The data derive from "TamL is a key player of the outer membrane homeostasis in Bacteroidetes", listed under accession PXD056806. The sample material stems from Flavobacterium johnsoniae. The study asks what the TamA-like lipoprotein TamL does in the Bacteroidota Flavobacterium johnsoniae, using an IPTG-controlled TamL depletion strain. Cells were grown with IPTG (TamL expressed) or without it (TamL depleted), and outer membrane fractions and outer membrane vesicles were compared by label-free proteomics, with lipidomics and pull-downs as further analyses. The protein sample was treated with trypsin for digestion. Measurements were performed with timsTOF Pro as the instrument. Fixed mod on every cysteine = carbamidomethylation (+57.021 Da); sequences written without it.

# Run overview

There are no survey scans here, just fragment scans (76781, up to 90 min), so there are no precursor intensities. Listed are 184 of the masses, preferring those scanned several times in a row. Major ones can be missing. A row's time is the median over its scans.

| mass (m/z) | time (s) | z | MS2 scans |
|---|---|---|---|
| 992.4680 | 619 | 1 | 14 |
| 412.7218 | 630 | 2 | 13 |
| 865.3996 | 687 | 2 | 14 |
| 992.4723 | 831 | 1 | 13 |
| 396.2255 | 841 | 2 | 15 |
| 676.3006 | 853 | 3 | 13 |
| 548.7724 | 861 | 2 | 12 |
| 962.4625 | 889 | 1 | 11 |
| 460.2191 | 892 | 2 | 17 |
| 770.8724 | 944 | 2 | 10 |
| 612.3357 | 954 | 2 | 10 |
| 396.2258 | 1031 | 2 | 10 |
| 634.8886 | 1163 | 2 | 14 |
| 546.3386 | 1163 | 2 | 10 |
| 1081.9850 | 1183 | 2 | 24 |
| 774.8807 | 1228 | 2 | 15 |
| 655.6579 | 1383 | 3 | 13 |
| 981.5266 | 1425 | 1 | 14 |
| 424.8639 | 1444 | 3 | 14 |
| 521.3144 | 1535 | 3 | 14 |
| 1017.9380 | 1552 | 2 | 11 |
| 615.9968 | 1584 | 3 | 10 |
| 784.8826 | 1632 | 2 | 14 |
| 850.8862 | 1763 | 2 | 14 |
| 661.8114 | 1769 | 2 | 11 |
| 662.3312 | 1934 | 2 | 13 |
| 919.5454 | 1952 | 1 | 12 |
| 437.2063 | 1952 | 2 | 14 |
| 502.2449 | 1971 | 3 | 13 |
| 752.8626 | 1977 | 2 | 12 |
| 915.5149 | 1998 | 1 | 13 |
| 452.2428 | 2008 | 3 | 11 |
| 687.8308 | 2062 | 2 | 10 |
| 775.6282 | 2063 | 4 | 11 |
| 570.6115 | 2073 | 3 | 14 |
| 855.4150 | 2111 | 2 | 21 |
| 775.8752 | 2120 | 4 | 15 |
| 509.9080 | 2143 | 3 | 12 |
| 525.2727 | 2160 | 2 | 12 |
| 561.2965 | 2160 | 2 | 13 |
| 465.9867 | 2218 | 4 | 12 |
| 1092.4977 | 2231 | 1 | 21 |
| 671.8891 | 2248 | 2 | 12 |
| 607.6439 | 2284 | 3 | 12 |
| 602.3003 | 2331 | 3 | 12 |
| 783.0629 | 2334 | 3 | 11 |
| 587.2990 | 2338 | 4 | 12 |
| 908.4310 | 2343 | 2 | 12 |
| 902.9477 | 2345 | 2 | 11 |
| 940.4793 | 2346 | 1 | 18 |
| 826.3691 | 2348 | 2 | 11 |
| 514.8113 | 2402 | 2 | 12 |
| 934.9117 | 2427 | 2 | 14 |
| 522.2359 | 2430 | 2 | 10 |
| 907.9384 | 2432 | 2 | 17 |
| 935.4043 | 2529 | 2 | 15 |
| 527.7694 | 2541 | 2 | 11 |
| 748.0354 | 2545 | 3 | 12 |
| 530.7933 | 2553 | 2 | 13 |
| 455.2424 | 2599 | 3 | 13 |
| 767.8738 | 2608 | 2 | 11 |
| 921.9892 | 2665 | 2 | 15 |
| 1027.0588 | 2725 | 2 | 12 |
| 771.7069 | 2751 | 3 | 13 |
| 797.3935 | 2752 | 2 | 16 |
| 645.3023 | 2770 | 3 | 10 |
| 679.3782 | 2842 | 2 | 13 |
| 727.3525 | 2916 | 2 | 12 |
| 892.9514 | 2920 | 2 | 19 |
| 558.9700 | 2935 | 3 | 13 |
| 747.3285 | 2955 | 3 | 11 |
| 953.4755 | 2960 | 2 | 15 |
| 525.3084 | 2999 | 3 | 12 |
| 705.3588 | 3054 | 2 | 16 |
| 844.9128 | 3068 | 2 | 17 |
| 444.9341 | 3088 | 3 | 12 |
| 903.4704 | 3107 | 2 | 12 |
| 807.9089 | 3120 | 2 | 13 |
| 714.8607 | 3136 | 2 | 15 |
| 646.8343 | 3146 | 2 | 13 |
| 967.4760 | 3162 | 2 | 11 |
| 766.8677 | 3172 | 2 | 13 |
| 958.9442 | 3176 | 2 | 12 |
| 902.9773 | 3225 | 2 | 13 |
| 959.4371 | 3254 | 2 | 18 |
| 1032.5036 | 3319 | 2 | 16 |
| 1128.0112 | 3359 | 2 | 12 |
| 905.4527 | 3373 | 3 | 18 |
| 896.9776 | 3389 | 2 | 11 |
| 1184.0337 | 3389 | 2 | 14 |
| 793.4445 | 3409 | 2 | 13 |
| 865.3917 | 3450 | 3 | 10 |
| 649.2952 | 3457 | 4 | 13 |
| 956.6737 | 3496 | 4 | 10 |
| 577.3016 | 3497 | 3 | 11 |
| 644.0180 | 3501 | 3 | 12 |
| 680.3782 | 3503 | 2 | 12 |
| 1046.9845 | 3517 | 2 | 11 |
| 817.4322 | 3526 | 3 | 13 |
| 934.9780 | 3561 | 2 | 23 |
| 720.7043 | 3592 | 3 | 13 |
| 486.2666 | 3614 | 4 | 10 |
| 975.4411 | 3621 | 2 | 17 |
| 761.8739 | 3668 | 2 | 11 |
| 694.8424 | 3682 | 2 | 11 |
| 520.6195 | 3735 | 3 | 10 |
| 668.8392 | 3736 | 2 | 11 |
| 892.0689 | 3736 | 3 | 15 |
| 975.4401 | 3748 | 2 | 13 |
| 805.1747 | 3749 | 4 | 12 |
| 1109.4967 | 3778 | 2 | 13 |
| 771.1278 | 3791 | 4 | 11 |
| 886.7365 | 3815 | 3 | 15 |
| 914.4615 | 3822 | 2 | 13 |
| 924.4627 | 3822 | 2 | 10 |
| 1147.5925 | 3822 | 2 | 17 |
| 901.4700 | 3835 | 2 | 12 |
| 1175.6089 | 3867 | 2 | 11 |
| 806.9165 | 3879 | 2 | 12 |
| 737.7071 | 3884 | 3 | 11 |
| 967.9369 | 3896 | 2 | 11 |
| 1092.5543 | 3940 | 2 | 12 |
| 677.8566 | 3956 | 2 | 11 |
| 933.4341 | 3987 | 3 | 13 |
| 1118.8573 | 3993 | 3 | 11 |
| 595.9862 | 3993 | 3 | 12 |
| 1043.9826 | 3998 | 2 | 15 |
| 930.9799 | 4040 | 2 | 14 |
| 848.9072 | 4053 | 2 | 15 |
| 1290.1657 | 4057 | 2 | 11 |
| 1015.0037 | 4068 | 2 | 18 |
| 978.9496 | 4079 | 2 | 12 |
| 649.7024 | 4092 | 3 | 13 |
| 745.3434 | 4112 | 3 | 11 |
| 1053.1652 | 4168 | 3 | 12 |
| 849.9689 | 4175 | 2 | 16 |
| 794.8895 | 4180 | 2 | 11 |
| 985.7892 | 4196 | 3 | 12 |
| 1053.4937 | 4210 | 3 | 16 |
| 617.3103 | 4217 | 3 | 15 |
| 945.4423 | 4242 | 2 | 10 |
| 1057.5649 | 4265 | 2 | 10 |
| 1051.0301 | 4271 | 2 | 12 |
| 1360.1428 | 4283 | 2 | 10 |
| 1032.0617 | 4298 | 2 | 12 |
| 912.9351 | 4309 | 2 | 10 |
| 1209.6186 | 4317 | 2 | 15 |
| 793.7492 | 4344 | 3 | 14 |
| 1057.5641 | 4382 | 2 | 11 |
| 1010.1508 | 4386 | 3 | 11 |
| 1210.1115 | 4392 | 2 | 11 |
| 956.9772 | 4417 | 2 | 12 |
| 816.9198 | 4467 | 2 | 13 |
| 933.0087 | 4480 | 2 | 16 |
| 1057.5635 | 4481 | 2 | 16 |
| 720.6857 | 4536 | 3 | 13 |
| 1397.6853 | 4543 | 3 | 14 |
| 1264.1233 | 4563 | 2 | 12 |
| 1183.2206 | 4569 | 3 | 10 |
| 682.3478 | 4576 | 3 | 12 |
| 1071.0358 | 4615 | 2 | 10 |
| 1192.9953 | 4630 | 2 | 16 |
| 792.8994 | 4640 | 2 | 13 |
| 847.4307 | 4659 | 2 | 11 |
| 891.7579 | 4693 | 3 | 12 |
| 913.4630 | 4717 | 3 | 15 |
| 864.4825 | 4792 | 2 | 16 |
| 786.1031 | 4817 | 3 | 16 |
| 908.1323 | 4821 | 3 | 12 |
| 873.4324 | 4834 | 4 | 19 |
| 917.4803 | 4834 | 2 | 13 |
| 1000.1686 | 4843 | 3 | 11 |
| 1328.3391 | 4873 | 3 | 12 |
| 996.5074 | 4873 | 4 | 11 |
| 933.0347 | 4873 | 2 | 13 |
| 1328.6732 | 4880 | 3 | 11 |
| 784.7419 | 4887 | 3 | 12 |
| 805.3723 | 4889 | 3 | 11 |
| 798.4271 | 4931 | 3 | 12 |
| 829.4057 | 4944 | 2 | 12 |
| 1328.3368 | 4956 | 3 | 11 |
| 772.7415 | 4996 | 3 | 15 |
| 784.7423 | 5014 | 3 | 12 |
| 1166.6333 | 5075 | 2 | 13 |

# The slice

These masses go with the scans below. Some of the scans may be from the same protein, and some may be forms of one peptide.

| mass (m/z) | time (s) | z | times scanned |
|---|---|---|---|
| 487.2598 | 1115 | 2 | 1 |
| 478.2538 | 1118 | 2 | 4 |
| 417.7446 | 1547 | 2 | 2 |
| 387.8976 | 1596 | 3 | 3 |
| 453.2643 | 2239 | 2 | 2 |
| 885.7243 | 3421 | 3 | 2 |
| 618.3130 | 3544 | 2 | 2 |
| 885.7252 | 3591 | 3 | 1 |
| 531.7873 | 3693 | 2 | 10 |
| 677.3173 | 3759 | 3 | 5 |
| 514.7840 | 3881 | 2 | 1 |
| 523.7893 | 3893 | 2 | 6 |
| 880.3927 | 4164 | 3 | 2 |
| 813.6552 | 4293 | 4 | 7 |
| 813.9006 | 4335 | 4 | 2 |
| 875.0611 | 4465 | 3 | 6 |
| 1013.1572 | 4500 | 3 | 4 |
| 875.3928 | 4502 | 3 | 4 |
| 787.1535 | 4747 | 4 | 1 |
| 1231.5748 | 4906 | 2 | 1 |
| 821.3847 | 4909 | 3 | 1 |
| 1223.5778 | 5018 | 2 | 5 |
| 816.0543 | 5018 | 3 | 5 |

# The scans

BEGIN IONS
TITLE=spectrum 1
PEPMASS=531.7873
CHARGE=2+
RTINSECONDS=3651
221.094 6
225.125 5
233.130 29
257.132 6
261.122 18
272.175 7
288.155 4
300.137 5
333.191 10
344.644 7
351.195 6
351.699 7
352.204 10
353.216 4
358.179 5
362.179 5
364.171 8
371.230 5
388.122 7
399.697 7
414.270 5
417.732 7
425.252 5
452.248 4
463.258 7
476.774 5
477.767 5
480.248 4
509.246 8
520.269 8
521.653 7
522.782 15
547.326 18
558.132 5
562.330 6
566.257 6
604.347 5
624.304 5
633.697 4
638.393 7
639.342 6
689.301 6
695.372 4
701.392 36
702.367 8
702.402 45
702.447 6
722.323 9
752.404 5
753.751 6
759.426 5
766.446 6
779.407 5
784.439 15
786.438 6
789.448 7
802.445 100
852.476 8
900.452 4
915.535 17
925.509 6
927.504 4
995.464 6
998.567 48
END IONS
Peptide: M[Oxidation]LTPGTLWK [0.99]
Source protein: Xaa-Pro aminopeptidase (SAMN05444388_109128, A0A1M5S5B0)
Labelled peaks:
333.191  y2
547.326  y4
604.347  y5
701.392  y6
802.445  y7
915.535  y8
261.122  b2
362.179  b3
784.439  y7-18
452.248  b5-64
233.130  a2
522.782  parent-18^2+

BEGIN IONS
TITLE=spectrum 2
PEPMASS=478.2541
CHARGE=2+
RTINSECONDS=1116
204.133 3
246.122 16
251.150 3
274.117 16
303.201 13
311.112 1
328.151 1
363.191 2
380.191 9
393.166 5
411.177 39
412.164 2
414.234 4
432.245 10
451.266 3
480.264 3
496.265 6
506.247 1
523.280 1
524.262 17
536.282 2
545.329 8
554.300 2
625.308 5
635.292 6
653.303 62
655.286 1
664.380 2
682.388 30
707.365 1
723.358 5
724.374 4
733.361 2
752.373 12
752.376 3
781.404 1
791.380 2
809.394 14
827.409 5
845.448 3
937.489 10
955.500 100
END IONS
Peptide: unidentified

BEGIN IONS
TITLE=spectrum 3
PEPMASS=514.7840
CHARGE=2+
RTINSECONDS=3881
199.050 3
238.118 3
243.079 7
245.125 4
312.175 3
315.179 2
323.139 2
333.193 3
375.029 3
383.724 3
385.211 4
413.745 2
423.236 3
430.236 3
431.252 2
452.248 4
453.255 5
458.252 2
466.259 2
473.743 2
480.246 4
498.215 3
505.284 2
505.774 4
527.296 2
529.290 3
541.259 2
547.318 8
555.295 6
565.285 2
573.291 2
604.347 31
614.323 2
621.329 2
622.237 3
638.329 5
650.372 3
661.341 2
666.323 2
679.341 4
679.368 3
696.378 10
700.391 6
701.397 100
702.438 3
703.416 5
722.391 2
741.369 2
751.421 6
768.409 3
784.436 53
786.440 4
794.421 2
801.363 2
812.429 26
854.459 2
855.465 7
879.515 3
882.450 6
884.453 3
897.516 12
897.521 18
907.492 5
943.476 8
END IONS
Compared with scan 1, the neutral mass is about 34.01 Da lighter. Shared peaks include scan 1's y2, y4, y5 and y6.
Peptide: MLT[Dehydrated]PGTLWK [0.90]
Source protein: Xaa-Pro aminopeptidase (SAMN05444388_109128, A0A1M5S5B0)
Labelled peaks:
333.193  y2
547.318  y4
604.347  y5
701.397  y6
784.436  y7
897.521  y8
696.378  b7
882.450  b8
879.515  y8-18
565.285  b6-18
854.459  a8
505.774  parent-18^2+
238.118  internal T[Dehydrated]PG
555.295  internal PGTLW

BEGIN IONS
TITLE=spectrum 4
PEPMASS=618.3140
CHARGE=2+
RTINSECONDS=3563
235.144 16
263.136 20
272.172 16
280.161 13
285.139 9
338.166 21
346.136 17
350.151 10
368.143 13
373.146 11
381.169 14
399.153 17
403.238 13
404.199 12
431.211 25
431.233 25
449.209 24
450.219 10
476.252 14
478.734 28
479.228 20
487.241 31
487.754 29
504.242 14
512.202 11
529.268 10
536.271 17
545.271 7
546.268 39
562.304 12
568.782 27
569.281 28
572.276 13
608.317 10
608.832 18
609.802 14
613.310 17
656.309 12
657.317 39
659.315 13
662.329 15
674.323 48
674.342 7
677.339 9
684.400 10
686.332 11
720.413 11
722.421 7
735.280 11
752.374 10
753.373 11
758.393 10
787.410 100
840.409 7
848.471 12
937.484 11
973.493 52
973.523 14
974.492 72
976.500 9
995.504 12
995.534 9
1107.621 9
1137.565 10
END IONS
Peptide: VYWLQDFHK [0.99]
Source protein: Xaa-Pro aminopeptidase (SAMN05444388_109128, A0A1M5S5B0)
Labelled peaks:
431.233  y3
546.268  y4
674.323  y5
787.410  y6
973.493  y7
487.241  y7^2+
568.782  y8^2+
263.136  b2
562.304  b4
545.271  b8^2+
656.309  y5-18
478.734  y7-17^2+
431.211  b3-18
235.144  a2
609.802  parent-17^2+
504.242  internal LQDF
569.281  y8^2+ iso1

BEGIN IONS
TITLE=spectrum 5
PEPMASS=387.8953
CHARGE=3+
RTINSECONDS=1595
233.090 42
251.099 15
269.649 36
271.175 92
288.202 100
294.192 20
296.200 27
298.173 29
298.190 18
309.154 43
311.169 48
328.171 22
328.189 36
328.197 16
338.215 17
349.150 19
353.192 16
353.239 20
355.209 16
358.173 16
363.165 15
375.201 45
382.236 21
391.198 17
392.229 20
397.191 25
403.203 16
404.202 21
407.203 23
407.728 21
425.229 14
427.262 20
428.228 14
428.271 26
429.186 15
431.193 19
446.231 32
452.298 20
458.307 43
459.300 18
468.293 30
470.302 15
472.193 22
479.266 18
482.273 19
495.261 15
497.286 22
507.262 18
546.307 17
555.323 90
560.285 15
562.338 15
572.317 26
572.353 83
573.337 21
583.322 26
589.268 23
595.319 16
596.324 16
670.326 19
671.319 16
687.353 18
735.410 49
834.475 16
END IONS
Peptide: QKAVYNAVLR [0.99]
Source protein: Xaa-Pro aminopeptidase (SAMN05444388_109128, A0A1M5S5B0)
Labelled peaks:
288.202  y2
458.307  y4
572.353  y5
735.410  y6
834.475  y7
328.197  b3
427.262  b4
271.175  y2-17
555.323  y5-17
311.169  b3-17
572.317  b5-18
687.353  b6-17
349.150  internal YNA

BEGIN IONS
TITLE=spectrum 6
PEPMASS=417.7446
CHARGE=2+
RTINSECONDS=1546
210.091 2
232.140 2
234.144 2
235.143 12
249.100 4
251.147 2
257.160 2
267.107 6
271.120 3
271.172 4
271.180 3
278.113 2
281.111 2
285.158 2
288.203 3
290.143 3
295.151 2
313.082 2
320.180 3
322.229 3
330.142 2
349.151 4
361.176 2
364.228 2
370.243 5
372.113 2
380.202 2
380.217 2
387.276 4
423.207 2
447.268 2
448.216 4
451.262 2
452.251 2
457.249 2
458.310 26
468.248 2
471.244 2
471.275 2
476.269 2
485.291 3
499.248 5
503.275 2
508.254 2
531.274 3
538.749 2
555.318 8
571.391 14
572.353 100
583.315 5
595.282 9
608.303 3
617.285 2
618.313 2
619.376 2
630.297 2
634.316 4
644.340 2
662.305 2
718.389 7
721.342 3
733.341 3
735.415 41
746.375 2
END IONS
Relative to scan 5, this peptide measures about 327.19 Da lighter. Shared peaks include scan 5's y2, y4, y5 and y6.
Peptide: VYNAVLR [0.99]
Source protein: Xaa-Pro aminopeptidase (SAMN05444388_109128, A0A1M5S5B0)
Labelled peaks:
288.203  y2
387.276  y3
458.310  y4
572.353  y5
735.415  y6
448.216  b4
271.180  y2-17
370.243  y3-17
718.389  y6-17
235.143  a2
278.113  internal YN
285.158  internal NAV
349.151  internal YNA

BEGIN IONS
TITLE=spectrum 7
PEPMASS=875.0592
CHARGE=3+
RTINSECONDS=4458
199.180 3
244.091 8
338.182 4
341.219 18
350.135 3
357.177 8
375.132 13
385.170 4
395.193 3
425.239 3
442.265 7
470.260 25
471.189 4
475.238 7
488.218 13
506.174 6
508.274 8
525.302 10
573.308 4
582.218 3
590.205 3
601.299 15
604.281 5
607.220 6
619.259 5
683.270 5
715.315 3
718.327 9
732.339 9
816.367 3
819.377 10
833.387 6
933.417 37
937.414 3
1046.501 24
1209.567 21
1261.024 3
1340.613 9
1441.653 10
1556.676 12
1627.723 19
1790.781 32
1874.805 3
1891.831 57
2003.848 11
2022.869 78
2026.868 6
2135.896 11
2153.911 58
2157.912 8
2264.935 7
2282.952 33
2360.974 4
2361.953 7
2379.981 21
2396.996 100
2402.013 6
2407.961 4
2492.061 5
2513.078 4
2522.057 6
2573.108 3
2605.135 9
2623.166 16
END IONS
Peptide: ILNEMMTYADTMYINTNEHYR [0.99]
Source protein: Xaa-Pro aminopeptidase (SAMN05444388_109128, A0A1M5S5B0)
Labelled peaks:
338.182  y2
475.238  y3
604.281  y4
718.327  y5
819.377  y6
933.417  y7
1046.501  y8
1209.567  y9
1340.613  y10
1441.653  y11
1556.676  y12
1627.723  y13
1790.781  y14
1891.831  y15
2022.869  y16
2153.911  y17
2282.952  y18
2396.996  y19
341.219  b3
470.260  b4
601.299  b5
732.339  b6
833.387  b7
1874.805  y15-17
937.414  y15-18^2+
2135.896  y17-18
2264.935  y18-18
2379.981  y19-17
2492.061  y20-18
715.315  b6-17
816.367  b7-17
199.180  a2
442.265  a4
573.308  a5
2623.166  parent
244.091  internal NE
350.135  internal YAD
357.177  internal LNE
375.132  internal NEM
488.218  internal LNEM
506.174  internal NEMM

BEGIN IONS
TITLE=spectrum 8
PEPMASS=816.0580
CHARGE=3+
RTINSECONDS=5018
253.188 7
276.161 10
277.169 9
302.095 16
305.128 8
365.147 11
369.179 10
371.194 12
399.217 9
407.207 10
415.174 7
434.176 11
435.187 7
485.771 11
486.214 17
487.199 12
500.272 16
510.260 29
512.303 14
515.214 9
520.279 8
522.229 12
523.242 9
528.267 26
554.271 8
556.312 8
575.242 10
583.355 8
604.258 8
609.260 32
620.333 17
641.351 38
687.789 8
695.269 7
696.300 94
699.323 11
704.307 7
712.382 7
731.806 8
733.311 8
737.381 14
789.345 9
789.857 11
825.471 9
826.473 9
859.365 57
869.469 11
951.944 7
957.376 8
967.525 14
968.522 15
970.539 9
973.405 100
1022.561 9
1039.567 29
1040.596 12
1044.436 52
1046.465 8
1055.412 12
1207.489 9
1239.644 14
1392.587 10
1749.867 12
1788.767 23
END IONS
Peptide: EGDLLLLDVAAEYANYSSDMTR [0.98]
Source protein: Xaa-Pro aminopeptidase (SAMN05444388_109128, A0A1M5S5B0)
Labelled peaks:
407.207  y3
522.229  y4
609.260  y5
696.300  y6
859.365  y7
973.405  y8
487.199  y8^2+
1044.436  y9
1207.489  y10
604.258  y10^2+
704.307  y12^2+
789.345  y14^2+
302.095  b3
528.267  b5
641.351  b6
869.469  b8
968.522  b9
1039.567  b10
1239.644  b12
1788.767  y16-17
510.260  b5-18
500.272  a5
365.147  internal NYS
371.194  internal VAAE
435.187  internal AAEY

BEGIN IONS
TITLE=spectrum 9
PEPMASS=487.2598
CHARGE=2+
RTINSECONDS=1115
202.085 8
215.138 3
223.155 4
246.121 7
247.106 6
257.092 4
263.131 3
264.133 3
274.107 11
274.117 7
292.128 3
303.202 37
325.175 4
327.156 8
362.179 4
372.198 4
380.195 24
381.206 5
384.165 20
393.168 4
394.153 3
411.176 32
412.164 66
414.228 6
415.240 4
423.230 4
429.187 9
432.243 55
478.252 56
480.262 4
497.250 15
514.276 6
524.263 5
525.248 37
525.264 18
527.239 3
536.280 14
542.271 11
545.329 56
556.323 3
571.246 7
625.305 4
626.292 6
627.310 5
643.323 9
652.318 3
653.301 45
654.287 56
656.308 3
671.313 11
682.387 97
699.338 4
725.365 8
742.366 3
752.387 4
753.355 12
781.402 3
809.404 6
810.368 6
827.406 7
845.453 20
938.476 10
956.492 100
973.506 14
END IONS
Peptide: QYHIEVGK [0.99]
Source protein: Xaa-Pro aminopeptidase (SAMN05444388_109128, A0A1M5S5B0)
Labelled peaks:
303.202  y3
432.243  y4
545.329  y5
682.387  y6
845.453  y7
423.230  y7^2+
292.128  b2
429.187  b3
542.271  b4
671.313  b5
827.406  b7
274.117  b2-18
411.176  b3-18
412.164  b3-17
524.263  b4-18
525.248  b4-17
653.301  b5-18
654.287  b5-17
327.156  b5-18^2+
753.355  b6-17
264.133  a2
514.276  a4
643.323  a5
478.252  parent-18^2+
973.506  parent
362.179  internal HIE-18
380.195  internal HIE

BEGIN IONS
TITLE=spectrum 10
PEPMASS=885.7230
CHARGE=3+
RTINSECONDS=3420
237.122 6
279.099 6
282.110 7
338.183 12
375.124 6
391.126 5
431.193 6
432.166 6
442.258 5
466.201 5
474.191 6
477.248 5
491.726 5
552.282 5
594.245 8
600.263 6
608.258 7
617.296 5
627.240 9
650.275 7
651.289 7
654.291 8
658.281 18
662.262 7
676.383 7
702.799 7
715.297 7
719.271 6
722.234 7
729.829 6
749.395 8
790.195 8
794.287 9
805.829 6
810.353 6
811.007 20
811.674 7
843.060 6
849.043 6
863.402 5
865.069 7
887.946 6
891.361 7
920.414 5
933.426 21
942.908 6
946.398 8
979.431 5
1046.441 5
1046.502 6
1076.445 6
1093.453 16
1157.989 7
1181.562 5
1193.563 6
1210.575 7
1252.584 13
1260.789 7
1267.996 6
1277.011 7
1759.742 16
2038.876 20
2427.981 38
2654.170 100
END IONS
Peptide: ILNEM[Oxidation]MTYADTM[Oxidation]YINTNEHYR [0.45]; else ILNEM[Oxidation]M[Oxidation]TYADTMYINTNEHYR [0.40]
Positional isomers that this scan does not fully resolve.
Source protein: Xaa-Pro aminopeptidase (SAMN05444388_109128, A0A1M5S5B0)
Labelled peaks (first sequence):
338.183  y2
933.426  y7
1046.502  y8
2038.876  y16
1093.453  y17^2+
1157.989  y18^2+
617.296  b5
600.263  b5-17

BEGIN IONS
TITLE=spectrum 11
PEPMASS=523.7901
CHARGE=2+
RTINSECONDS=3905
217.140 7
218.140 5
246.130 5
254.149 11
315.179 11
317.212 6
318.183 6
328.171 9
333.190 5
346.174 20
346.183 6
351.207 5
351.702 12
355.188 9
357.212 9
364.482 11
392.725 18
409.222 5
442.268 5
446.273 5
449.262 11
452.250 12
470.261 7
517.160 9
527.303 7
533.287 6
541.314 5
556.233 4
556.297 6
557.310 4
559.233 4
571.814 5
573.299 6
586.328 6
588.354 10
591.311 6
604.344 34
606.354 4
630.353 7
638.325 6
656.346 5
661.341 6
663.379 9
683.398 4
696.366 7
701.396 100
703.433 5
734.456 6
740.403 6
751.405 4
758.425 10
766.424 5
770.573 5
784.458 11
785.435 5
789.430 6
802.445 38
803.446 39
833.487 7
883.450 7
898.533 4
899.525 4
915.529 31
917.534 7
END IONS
Against scan 1, the neutral mass is about 15.99 Da lighter. The peaks in common include that scan's y2, y5, y6, y7 and y8. Shifted by that mass: scan 1's b3 to 346.183.
Peptide: MLTPGTLWK [0.99]
Source protein: Xaa-Pro aminopeptidase (SAMN05444388_109128, A0A1M5S5B0)
Labelled peaks:
333.190  y2
446.273  y3
604.344  y5
701.396  y6
351.207  y6^2+
802.445  y7
915.529  y8
346.183  b3
315.179  y2-18
586.328  y5-18
392.725  y7-18^2+
449.262  y8-18^2+
328.171  b3-18
696.366  b7-18
217.140  a2
318.183  a3
803.446  y7 iso1

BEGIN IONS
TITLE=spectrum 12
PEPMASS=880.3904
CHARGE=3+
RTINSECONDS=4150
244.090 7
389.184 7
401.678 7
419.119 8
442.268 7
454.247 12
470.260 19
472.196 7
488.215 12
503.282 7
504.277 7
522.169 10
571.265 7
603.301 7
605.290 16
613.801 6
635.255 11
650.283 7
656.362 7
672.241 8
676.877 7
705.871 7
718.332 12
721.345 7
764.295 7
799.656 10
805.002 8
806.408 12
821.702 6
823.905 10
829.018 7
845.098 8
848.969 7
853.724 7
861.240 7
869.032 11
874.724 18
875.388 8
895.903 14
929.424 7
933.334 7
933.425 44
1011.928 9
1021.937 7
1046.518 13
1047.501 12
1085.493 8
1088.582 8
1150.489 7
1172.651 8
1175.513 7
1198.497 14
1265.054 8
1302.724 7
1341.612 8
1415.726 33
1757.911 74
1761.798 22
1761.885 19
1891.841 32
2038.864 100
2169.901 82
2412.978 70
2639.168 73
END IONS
Relative to scan 7, the neutral mass is about 15.99 Da heavier. Recurring here: that scan's b4, y5, y7, y8 and y15. Shifted by that mass: that scan's y17 to 2169.901, y19 to 2412.978.
Peptide: ILNEM[Oxidation]MTYADTMYINTNEHYR [0.70]; else ILNEMM[Oxidation]TYADTMYINTNEHYR [0.30]
Positional isomers that this scan does not fully resolve.
Source protein: Xaa-Pro aminopeptidase (SAMN05444388_109128, A0A1M5S5B0)
Labelled peaks (first sequence):
718.332  y5
933.425  y7
1046.518  y8
605.290  y9^2+
721.345  y11^2+
895.903  y14^2+
1891.841  y15
1011.928  y16^2+
2169.901  y17
2412.978  y19
805.002  y19^3+
470.260  b4
1198.497  b10
401.678  y6-17^2+
442.268  a4
874.724  parent-17^3+
2639.168  parent
522.169  internal NEM[Oxidation]M

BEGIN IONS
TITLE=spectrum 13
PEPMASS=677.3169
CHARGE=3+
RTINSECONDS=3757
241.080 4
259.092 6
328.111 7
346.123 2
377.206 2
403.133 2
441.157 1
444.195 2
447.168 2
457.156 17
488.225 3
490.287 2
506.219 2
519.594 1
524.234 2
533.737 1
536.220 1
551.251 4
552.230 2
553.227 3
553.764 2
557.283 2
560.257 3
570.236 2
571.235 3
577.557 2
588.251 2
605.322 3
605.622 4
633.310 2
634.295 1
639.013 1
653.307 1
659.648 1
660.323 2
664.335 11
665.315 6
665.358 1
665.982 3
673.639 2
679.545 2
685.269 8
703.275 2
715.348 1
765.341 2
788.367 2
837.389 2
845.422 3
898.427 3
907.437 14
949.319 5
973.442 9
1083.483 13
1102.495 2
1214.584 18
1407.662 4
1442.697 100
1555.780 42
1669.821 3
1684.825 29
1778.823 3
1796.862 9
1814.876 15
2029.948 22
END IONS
Peptide: ESEEIDLIQHACDITEK [0.99]
Source protein: Xaa-Pro aminopeptidase (SAMN05444388_109128, A0A1M5S5B0)
Labelled peaks:
377.206  y3
490.287  y4
605.322  y5
765.341  y6
973.442  y8
551.251  y9^2+
1214.584  y10
664.335  y11^2+
1442.697  y12
1555.780  y13
1684.825  y14
907.437  y15^2+
346.123  b3
588.251  b5
703.275  b6
633.310  b11^2+
1083.483  y9-18
1796.862  y15-17
898.427  y15-18^2+
328.111  b3-18
457.156  b4-18
570.236  b5-18
685.269  b6-18
560.257  a5
2029.948  parent
241.080  internal EE-18
259.092  internal EE

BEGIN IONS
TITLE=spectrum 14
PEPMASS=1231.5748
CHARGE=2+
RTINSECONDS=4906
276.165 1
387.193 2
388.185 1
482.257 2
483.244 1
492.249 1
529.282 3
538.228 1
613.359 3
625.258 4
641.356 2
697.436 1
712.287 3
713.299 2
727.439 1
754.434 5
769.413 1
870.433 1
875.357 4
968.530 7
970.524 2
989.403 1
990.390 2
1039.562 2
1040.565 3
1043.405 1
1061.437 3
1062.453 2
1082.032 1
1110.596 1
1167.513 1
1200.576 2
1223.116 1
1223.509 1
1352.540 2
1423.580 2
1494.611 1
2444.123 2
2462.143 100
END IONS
Compared with scan 8, this peptide measures about 15.98 Da heavier. The peaks in common include that scan's b6, b9 and b10. Shifted by that mass: that scan's y6 to 712.287, y7 to 875.357, y8 to 989.403.
Peptide: EGDLLLLDVAAEYANYSSDM[Oxidation]TR [0.99]
Source protein: Xaa-Pro aminopeptidase (SAMN05444388_109128, A0A1M5S5B0)
Labelled peaks:
276.165  y2
538.228  y4
625.258  y5
712.287  y6
875.357  y7
989.403  y8
1223.509  y10
1352.540  y11
1423.580  y12
1494.611  y13
641.356  b6
754.434  b7
968.530  b9
1039.562  b10
1110.596  b11
1043.405  y9-17
613.359  a6
2462.143  parent
1040.565  b10 iso1

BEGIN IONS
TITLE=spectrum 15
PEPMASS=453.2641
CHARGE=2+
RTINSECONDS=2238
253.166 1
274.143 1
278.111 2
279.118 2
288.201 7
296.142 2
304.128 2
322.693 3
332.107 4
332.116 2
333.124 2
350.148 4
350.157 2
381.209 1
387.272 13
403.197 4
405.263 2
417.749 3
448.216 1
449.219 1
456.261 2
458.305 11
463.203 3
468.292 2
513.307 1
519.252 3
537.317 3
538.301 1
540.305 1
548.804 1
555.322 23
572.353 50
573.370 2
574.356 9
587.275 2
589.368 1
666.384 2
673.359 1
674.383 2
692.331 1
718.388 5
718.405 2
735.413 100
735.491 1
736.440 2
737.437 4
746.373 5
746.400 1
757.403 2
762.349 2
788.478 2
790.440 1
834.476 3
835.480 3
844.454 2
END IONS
Relative to scan 6, the neutral mass is about 71.04 Da heavier. Shared peaks include scan 6's y2, y3, y4, y5 and y6. Shifted by that mass: that scan's b4 to 519.252 (b5 here).
Peptide: AVYNAVLR [0.99]
Source protein: Xaa-Pro aminopeptidase (SAMN05444388_109128, A0A1M5S5B0)
Labelled peaks:
288.201  y2
387.272  y3
458.305  y4
572.353  y5
735.413  y6
834.476  y7
417.749  y7^2+
448.216  b4
519.252  b5
555.322  y5-17
718.388  y6-17
278.111  internal YN
835.480  y7 iso1

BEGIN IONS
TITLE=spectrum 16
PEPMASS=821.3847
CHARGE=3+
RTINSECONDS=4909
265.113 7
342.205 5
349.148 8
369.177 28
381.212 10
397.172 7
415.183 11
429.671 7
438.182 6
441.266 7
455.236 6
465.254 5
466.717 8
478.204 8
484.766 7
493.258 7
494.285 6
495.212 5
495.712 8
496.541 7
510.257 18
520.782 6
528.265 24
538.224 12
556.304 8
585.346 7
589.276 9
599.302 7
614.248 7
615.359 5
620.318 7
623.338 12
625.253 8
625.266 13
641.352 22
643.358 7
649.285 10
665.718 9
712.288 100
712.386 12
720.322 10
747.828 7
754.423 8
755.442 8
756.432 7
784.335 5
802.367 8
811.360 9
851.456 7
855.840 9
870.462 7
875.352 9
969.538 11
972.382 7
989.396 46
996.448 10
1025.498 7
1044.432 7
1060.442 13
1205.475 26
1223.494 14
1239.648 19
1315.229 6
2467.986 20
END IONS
The same neutral mass as scan 14, at another charge and at about the same time. The peaks in common include that scan's b6, b7, y4, y5, y6, y7, y8 and y10.
Peptide: EGDLLLLDVAAEYANYSSDM[Oxidation]TR [0.99]
Source protein: Xaa-Pro aminopeptidase (SAMN05444388_109128, A0A1M5S5B0)
Labelled peaks:
538.224  y4
625.266  y5
712.288  y6
875.352  y7
438.182  y7^2+
989.396  y8
495.212  y8^2+
1060.442  y9
1223.494  y10
415.183  b4
528.265  b5
641.352  b6
754.423  b7
1239.648  b12
811.360  y7-64
429.671  y7-17^2+
972.382  y8-17
1205.475  y10-18
397.172  b4-18
510.257  b5-18
623.338  b6-18
851.456  b8-18
349.148  internal YAN
441.266  internal LLDV

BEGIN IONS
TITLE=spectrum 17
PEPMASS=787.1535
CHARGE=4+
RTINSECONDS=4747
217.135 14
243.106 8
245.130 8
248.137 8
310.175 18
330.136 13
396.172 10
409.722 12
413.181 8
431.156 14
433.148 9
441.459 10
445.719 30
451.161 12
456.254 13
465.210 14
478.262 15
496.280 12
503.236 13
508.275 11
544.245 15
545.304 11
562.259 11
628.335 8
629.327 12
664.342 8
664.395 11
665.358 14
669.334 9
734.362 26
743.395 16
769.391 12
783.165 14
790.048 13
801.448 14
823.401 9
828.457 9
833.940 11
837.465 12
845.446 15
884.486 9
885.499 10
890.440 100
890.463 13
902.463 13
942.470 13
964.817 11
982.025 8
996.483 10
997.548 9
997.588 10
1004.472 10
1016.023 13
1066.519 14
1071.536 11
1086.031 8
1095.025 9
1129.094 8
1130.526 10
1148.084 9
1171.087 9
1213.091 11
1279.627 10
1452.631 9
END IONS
Peptide: IMTSELLGLGLLDKADVQNENPEWPAYK selected as M+1 [0.55]; else IMTSELLGLGLLDKADVQ[Deamidated]NENPEWPAYK [0.15]; else IMTSELLGLGLLDKADVQN[Deamidated]ENPEWPAYK [0.15]
Source protein: Xaa-Pro aminopeptidase (SAMN05444388_109128, A0A1M5S5B0)
Labelled peaks (first sequence):
310.175  y2
478.262  y4
664.342  y5
890.440  y7
445.719  y7^2+
1004.472  y8
245.130  b2
562.259  b5
845.446  b8
885.499  b17^2+
544.245  b5-18
997.548  b10-18
217.135  a2
413.181  internal PEW

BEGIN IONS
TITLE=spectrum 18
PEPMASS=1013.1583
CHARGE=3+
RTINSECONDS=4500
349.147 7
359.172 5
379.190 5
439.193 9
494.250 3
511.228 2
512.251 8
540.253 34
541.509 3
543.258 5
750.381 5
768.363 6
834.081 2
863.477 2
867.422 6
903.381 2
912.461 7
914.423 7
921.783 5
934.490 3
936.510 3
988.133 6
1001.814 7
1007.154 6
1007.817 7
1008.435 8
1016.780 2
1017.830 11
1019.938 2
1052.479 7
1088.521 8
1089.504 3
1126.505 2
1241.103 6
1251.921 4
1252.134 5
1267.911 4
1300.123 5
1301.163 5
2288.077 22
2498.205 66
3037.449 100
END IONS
Peptide: GFAYTPIIASGNNANVLHYIEN[Deamidated]NQQCK [0.10]; else GFAYTPIIASGNNANVLHYIENN[Deamidated]QQCK [0.10]; else GFAYTPIIASGNN[Deamidated]ANVLHYIENNQQCK [0.10]; else GFAYTPIIASGNNAN[Deamidated]VLHYIENNQQCK [0.10]
Positional isomers that this scan does not fully resolve.
Source protein: Xaa-Pro aminopeptidase (SAMN05444388_109128, A0A1M5S5B0), if the peptide is right
Labelled peaks (first sequence):
1052.479  y18^2+
2288.077  y20
2498.205  y22
1300.123  y23^2+
439.193  b4
540.253  b5
750.381  b7
863.477  b8
934.490  b9
914.423  y15-18^2+
1241.103  y22-17^2+
912.461  b18-17^2+
512.251  a5
1007.154  parent-18^3+
3037.449  parent
543.258  internal HYIE

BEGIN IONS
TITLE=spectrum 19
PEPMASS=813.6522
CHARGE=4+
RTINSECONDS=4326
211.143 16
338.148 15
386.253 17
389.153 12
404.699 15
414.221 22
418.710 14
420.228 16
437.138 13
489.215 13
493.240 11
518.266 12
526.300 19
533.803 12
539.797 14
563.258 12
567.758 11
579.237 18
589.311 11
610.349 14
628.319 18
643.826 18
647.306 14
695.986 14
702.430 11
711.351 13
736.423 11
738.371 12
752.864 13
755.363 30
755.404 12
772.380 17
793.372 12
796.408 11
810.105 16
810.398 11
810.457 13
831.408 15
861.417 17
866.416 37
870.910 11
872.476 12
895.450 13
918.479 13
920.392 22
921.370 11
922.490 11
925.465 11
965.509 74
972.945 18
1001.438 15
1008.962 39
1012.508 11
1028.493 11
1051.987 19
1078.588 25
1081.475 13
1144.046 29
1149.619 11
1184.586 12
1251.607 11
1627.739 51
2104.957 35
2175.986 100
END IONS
Peptide: SKGFAYTPIIASGNNANVLHYIENNQQCK [0.90]
Source protein: Xaa-Pro aminopeptidase (SAMN05444388_109128, A0A1M5S5B0)
Labelled peaks:
563.258  y4
920.392  y7
1051.987  y18^2+
1144.046  y20^2+
420.228  b4
755.363  b7
965.509  b9
1078.588  b10
539.797  b10^2+
1149.619  b11
752.864  b15-17^2+

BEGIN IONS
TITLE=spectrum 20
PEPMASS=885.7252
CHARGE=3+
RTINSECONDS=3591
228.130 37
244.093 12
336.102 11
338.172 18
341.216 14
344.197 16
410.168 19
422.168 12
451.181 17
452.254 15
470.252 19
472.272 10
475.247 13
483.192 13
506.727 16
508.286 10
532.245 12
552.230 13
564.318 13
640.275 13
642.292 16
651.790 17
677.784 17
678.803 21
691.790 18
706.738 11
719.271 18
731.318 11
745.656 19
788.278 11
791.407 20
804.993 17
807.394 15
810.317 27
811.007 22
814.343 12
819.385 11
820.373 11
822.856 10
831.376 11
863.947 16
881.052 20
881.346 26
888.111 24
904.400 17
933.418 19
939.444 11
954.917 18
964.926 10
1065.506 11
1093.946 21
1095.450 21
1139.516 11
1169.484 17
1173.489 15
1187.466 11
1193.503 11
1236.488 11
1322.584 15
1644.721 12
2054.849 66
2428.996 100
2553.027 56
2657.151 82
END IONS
Compared with scan 7, the neutral mass is about 32.00 Da heavier. Recurring here: scan 7's b3, b4, y3, y6 and y7. Shifted by that mass: scan 7's y16 to 2054.849, y19 to 2428.996.
Peptide: ILNEMM[Oxidation]TYADTM[Oxidation]YINTNEHYR [0.55]; else ILNEM[Oxidation]MTYADTM[Oxidation]YINTNEHYR [0.30]
Positional isomers that this scan does not fully resolve.
Source protein: Xaa-Pro aminopeptidase (SAMN05444388_109128, A0A1M5S5B0)
Labelled peaks (first sequence):
475.247  y3
819.385  y6
933.418  y7
678.803  y10^2+
2054.849  y16
2428.996  y19
341.216  b3
470.252  b4
452.254  b4-18
731.318  b6-17
831.376  b7-18
451.181  internal TYAD
483.192  internal M[Oxidation]TYA

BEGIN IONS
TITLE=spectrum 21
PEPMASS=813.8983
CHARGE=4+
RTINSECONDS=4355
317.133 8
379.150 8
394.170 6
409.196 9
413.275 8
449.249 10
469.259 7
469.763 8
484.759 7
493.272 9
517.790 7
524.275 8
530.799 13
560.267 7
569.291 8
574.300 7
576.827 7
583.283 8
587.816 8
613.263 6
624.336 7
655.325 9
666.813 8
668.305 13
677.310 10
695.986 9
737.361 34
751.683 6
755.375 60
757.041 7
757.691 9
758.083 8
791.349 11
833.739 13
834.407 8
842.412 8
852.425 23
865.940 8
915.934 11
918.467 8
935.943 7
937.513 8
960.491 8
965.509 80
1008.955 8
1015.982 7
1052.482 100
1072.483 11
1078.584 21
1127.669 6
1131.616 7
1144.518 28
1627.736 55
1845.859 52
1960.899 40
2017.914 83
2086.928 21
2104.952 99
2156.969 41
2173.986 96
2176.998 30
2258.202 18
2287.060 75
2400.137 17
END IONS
Peptide: SKGFAYTPIIASGNN[Deamidated]ANVLHYIENNQQCK [0.30]; else SKGFAYTPIIASGN[Deamidated]NANVLHYIENNQQCK [0.25]; else SKGFAYTPIIASGNNAN[Deamidated]VLHYIENNQQCK [0.25]
Positional isomers that this scan does not fully resolve.
Source protein: Xaa-Pro aminopeptidase (SAMN05444388_109128, A0A1M5S5B0), if the peptide is right
Labelled peaks (first sequence):
677.310  y5
791.349  y6
1845.859  y15
1008.955  y17^2+
1052.482  y18^2+
1144.518  y20^2+
755.375  b7
852.425  b8
965.509  b9
1078.584  b10
960.491  b19^2+
2086.928  y18-17
2156.969  y19-18
737.361  b7-18
834.407  b8-18
530.799  b10-18^2+
1131.616  b11-18
937.513  a9

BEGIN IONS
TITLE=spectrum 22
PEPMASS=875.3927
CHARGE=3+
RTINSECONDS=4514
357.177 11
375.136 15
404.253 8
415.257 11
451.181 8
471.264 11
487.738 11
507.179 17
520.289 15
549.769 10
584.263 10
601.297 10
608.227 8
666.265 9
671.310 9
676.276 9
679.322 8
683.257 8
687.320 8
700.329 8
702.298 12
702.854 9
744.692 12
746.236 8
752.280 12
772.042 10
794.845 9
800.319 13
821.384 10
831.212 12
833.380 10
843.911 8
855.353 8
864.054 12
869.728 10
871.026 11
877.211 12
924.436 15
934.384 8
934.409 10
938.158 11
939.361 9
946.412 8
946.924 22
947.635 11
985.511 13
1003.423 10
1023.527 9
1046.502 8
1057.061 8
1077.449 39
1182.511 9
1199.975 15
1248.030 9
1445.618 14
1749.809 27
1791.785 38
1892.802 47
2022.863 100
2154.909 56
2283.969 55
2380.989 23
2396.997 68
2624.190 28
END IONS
Peptide: unidentified

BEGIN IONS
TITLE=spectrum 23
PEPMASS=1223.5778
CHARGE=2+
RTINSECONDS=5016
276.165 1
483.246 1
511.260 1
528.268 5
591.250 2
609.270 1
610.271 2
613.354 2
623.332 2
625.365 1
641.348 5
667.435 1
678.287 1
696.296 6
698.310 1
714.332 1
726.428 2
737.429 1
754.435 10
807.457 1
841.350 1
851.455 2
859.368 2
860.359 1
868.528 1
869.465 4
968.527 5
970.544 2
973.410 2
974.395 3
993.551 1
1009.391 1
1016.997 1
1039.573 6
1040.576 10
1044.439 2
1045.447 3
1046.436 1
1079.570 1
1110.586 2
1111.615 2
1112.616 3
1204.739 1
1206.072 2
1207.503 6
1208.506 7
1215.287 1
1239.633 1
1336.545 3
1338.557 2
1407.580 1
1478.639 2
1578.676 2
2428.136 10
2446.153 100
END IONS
The same neutral mass as scan 8, in a different charge state and at about the same time. Recurring here: scan 8's b10, b12, y5, y6, y7, y8, y9 and y10.
Peptide: EGDLLLLDVAAEYANYSSDMTR [0.99]
Source protein: Xaa-Pro aminopeptidase (SAMN05444388_109128, A0A1M5S5B0)
Labelled peaks:
276.165  y2
609.270  y5
696.296  y6
859.368  y7
973.410  y8
1044.439  y9
1207.503  y10
1336.545  y11
1407.580  y12
1478.639  y13
528.268  b5
641.348  b6
754.435  b7
869.465  b8
968.527  b9
1039.573  b10
1110.586  b11
1239.633  b12
591.250  y5-18
678.287  y6-18
841.350  y7-18
623.332  b6-18
851.455  b8-18
613.354  a6
2446.153  parent
1208.506  y10 iso1

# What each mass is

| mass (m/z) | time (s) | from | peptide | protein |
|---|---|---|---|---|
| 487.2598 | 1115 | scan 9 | QYHIEVGK | Xaa-Pro aminopeptidase (A0A1M5S5B0) |
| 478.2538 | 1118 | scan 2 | no label | - |
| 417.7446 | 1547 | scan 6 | VYNAVLR | Xaa-Pro aminopeptidase (A0A1M5S5B0) |
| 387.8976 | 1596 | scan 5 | QKAVYNAVLR | Xaa-Pro aminopeptidase (A0A1M5S5B0) |
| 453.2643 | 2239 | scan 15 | AVYNAVLR | Xaa-Pro aminopeptidase (A0A1M5S5B0) |
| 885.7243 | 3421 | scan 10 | ILNEM[Oxidation]MTYADTM[Oxidation]YINTNEHYR (site uncertain) | Xaa-Pro aminopeptidase (A0A1M5S5B0) |
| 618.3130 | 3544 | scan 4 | VYWLQDFHK | Xaa-Pro aminopeptidase (A0A1M5S5B0) |
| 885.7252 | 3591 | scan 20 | ILNEMM[Oxidation]TYADTM[Oxidation]YINTNEHYR (site uncertain) | Xaa-Pro aminopeptidase (A0A1M5S5B0) |
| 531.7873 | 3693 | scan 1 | M[Oxidation]LTPGTLWK | Xaa-Pro aminopeptidase (A0A1M5S5B0) |
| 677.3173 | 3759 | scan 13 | ESEEIDLIQHACDITEK | Xaa-Pro aminopeptidase (A0A1M5S5B0) |
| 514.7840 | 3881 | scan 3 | MLT[Dehydrated]PGTLWK | Xaa-Pro aminopeptidase (A0A1M5S5B0) |
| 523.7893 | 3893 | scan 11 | MLTPGTLWK | Xaa-Pro aminopeptidase (A0A1M5S5B0) |
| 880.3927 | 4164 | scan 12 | ILNEM[Oxidation]MTYADTMYINTNEHYR (site uncertain) | Xaa-Pro aminopeptidase (A0A1M5S5B0) |
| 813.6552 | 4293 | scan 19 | SKGFAYTPIIASGNNANVLHYIENNQQCK | Xaa-Pro aminopeptidase (A0A1M5S5B0) |
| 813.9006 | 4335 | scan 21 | SKGFAYTPIIASGNN[Deamidated]ANVLHYIENNQQCK (only a guess) | Xaa-Pro aminopeptidase (A0A1M5S5B0), if the peptide is right |
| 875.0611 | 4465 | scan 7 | ILNEMMTYADTMYINTNEHYR | Xaa-Pro aminopeptidase (A0A1M5S5B0) |
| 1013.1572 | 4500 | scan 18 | GFAYTPIIASGNNANVLHYIEN[Deamidated]NQQCK (only a guess) | Xaa-Pro aminopeptidase (A0A1M5S5B0), if the peptide is right |
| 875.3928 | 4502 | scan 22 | no label | - |
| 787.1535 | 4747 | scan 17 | IMTSELLGLGLLDKADVQNENPEWPAYK selected as M+1 (modification uncertain) | Xaa-Pro aminopeptidase (A0A1M5S5B0) |
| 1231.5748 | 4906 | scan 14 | EGDLLLLDVAAEYANYSSDM[Oxidation]TR | Xaa-Pro aminopeptidase (A0A1M5S5B0) |
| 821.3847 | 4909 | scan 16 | EGDLLLLDVAAEYANYSSDM[Oxidation]TR | Xaa-Pro aminopeptidase (A0A1M5S5B0) |
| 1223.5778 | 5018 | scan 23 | EGDLLLLDVAAEYANYSSDMTR | Xaa-Pro aminopeptidase (A0A1M5S5B0) |
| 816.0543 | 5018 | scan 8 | EGDLLLLDVAAEYANYSSDMTR | Xaa-Pro aminopeptidase (A0A1M5S5B0) |

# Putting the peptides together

- Scans 1, 3, 4, 5, 6, 7, 8, 9, 10, 11, 12, 13, 14, 15, 16, 17, 19, 20 and 23: 11 peptides of Xaa-Pro aminopeptidase (SAMN05444388_109128, A0A1M5S5B0). These scans cover residues 111-140, 180-196, 227-277, 289-298 and 306-350 of its 430 residues. Scans 18 and 21 may belong here too.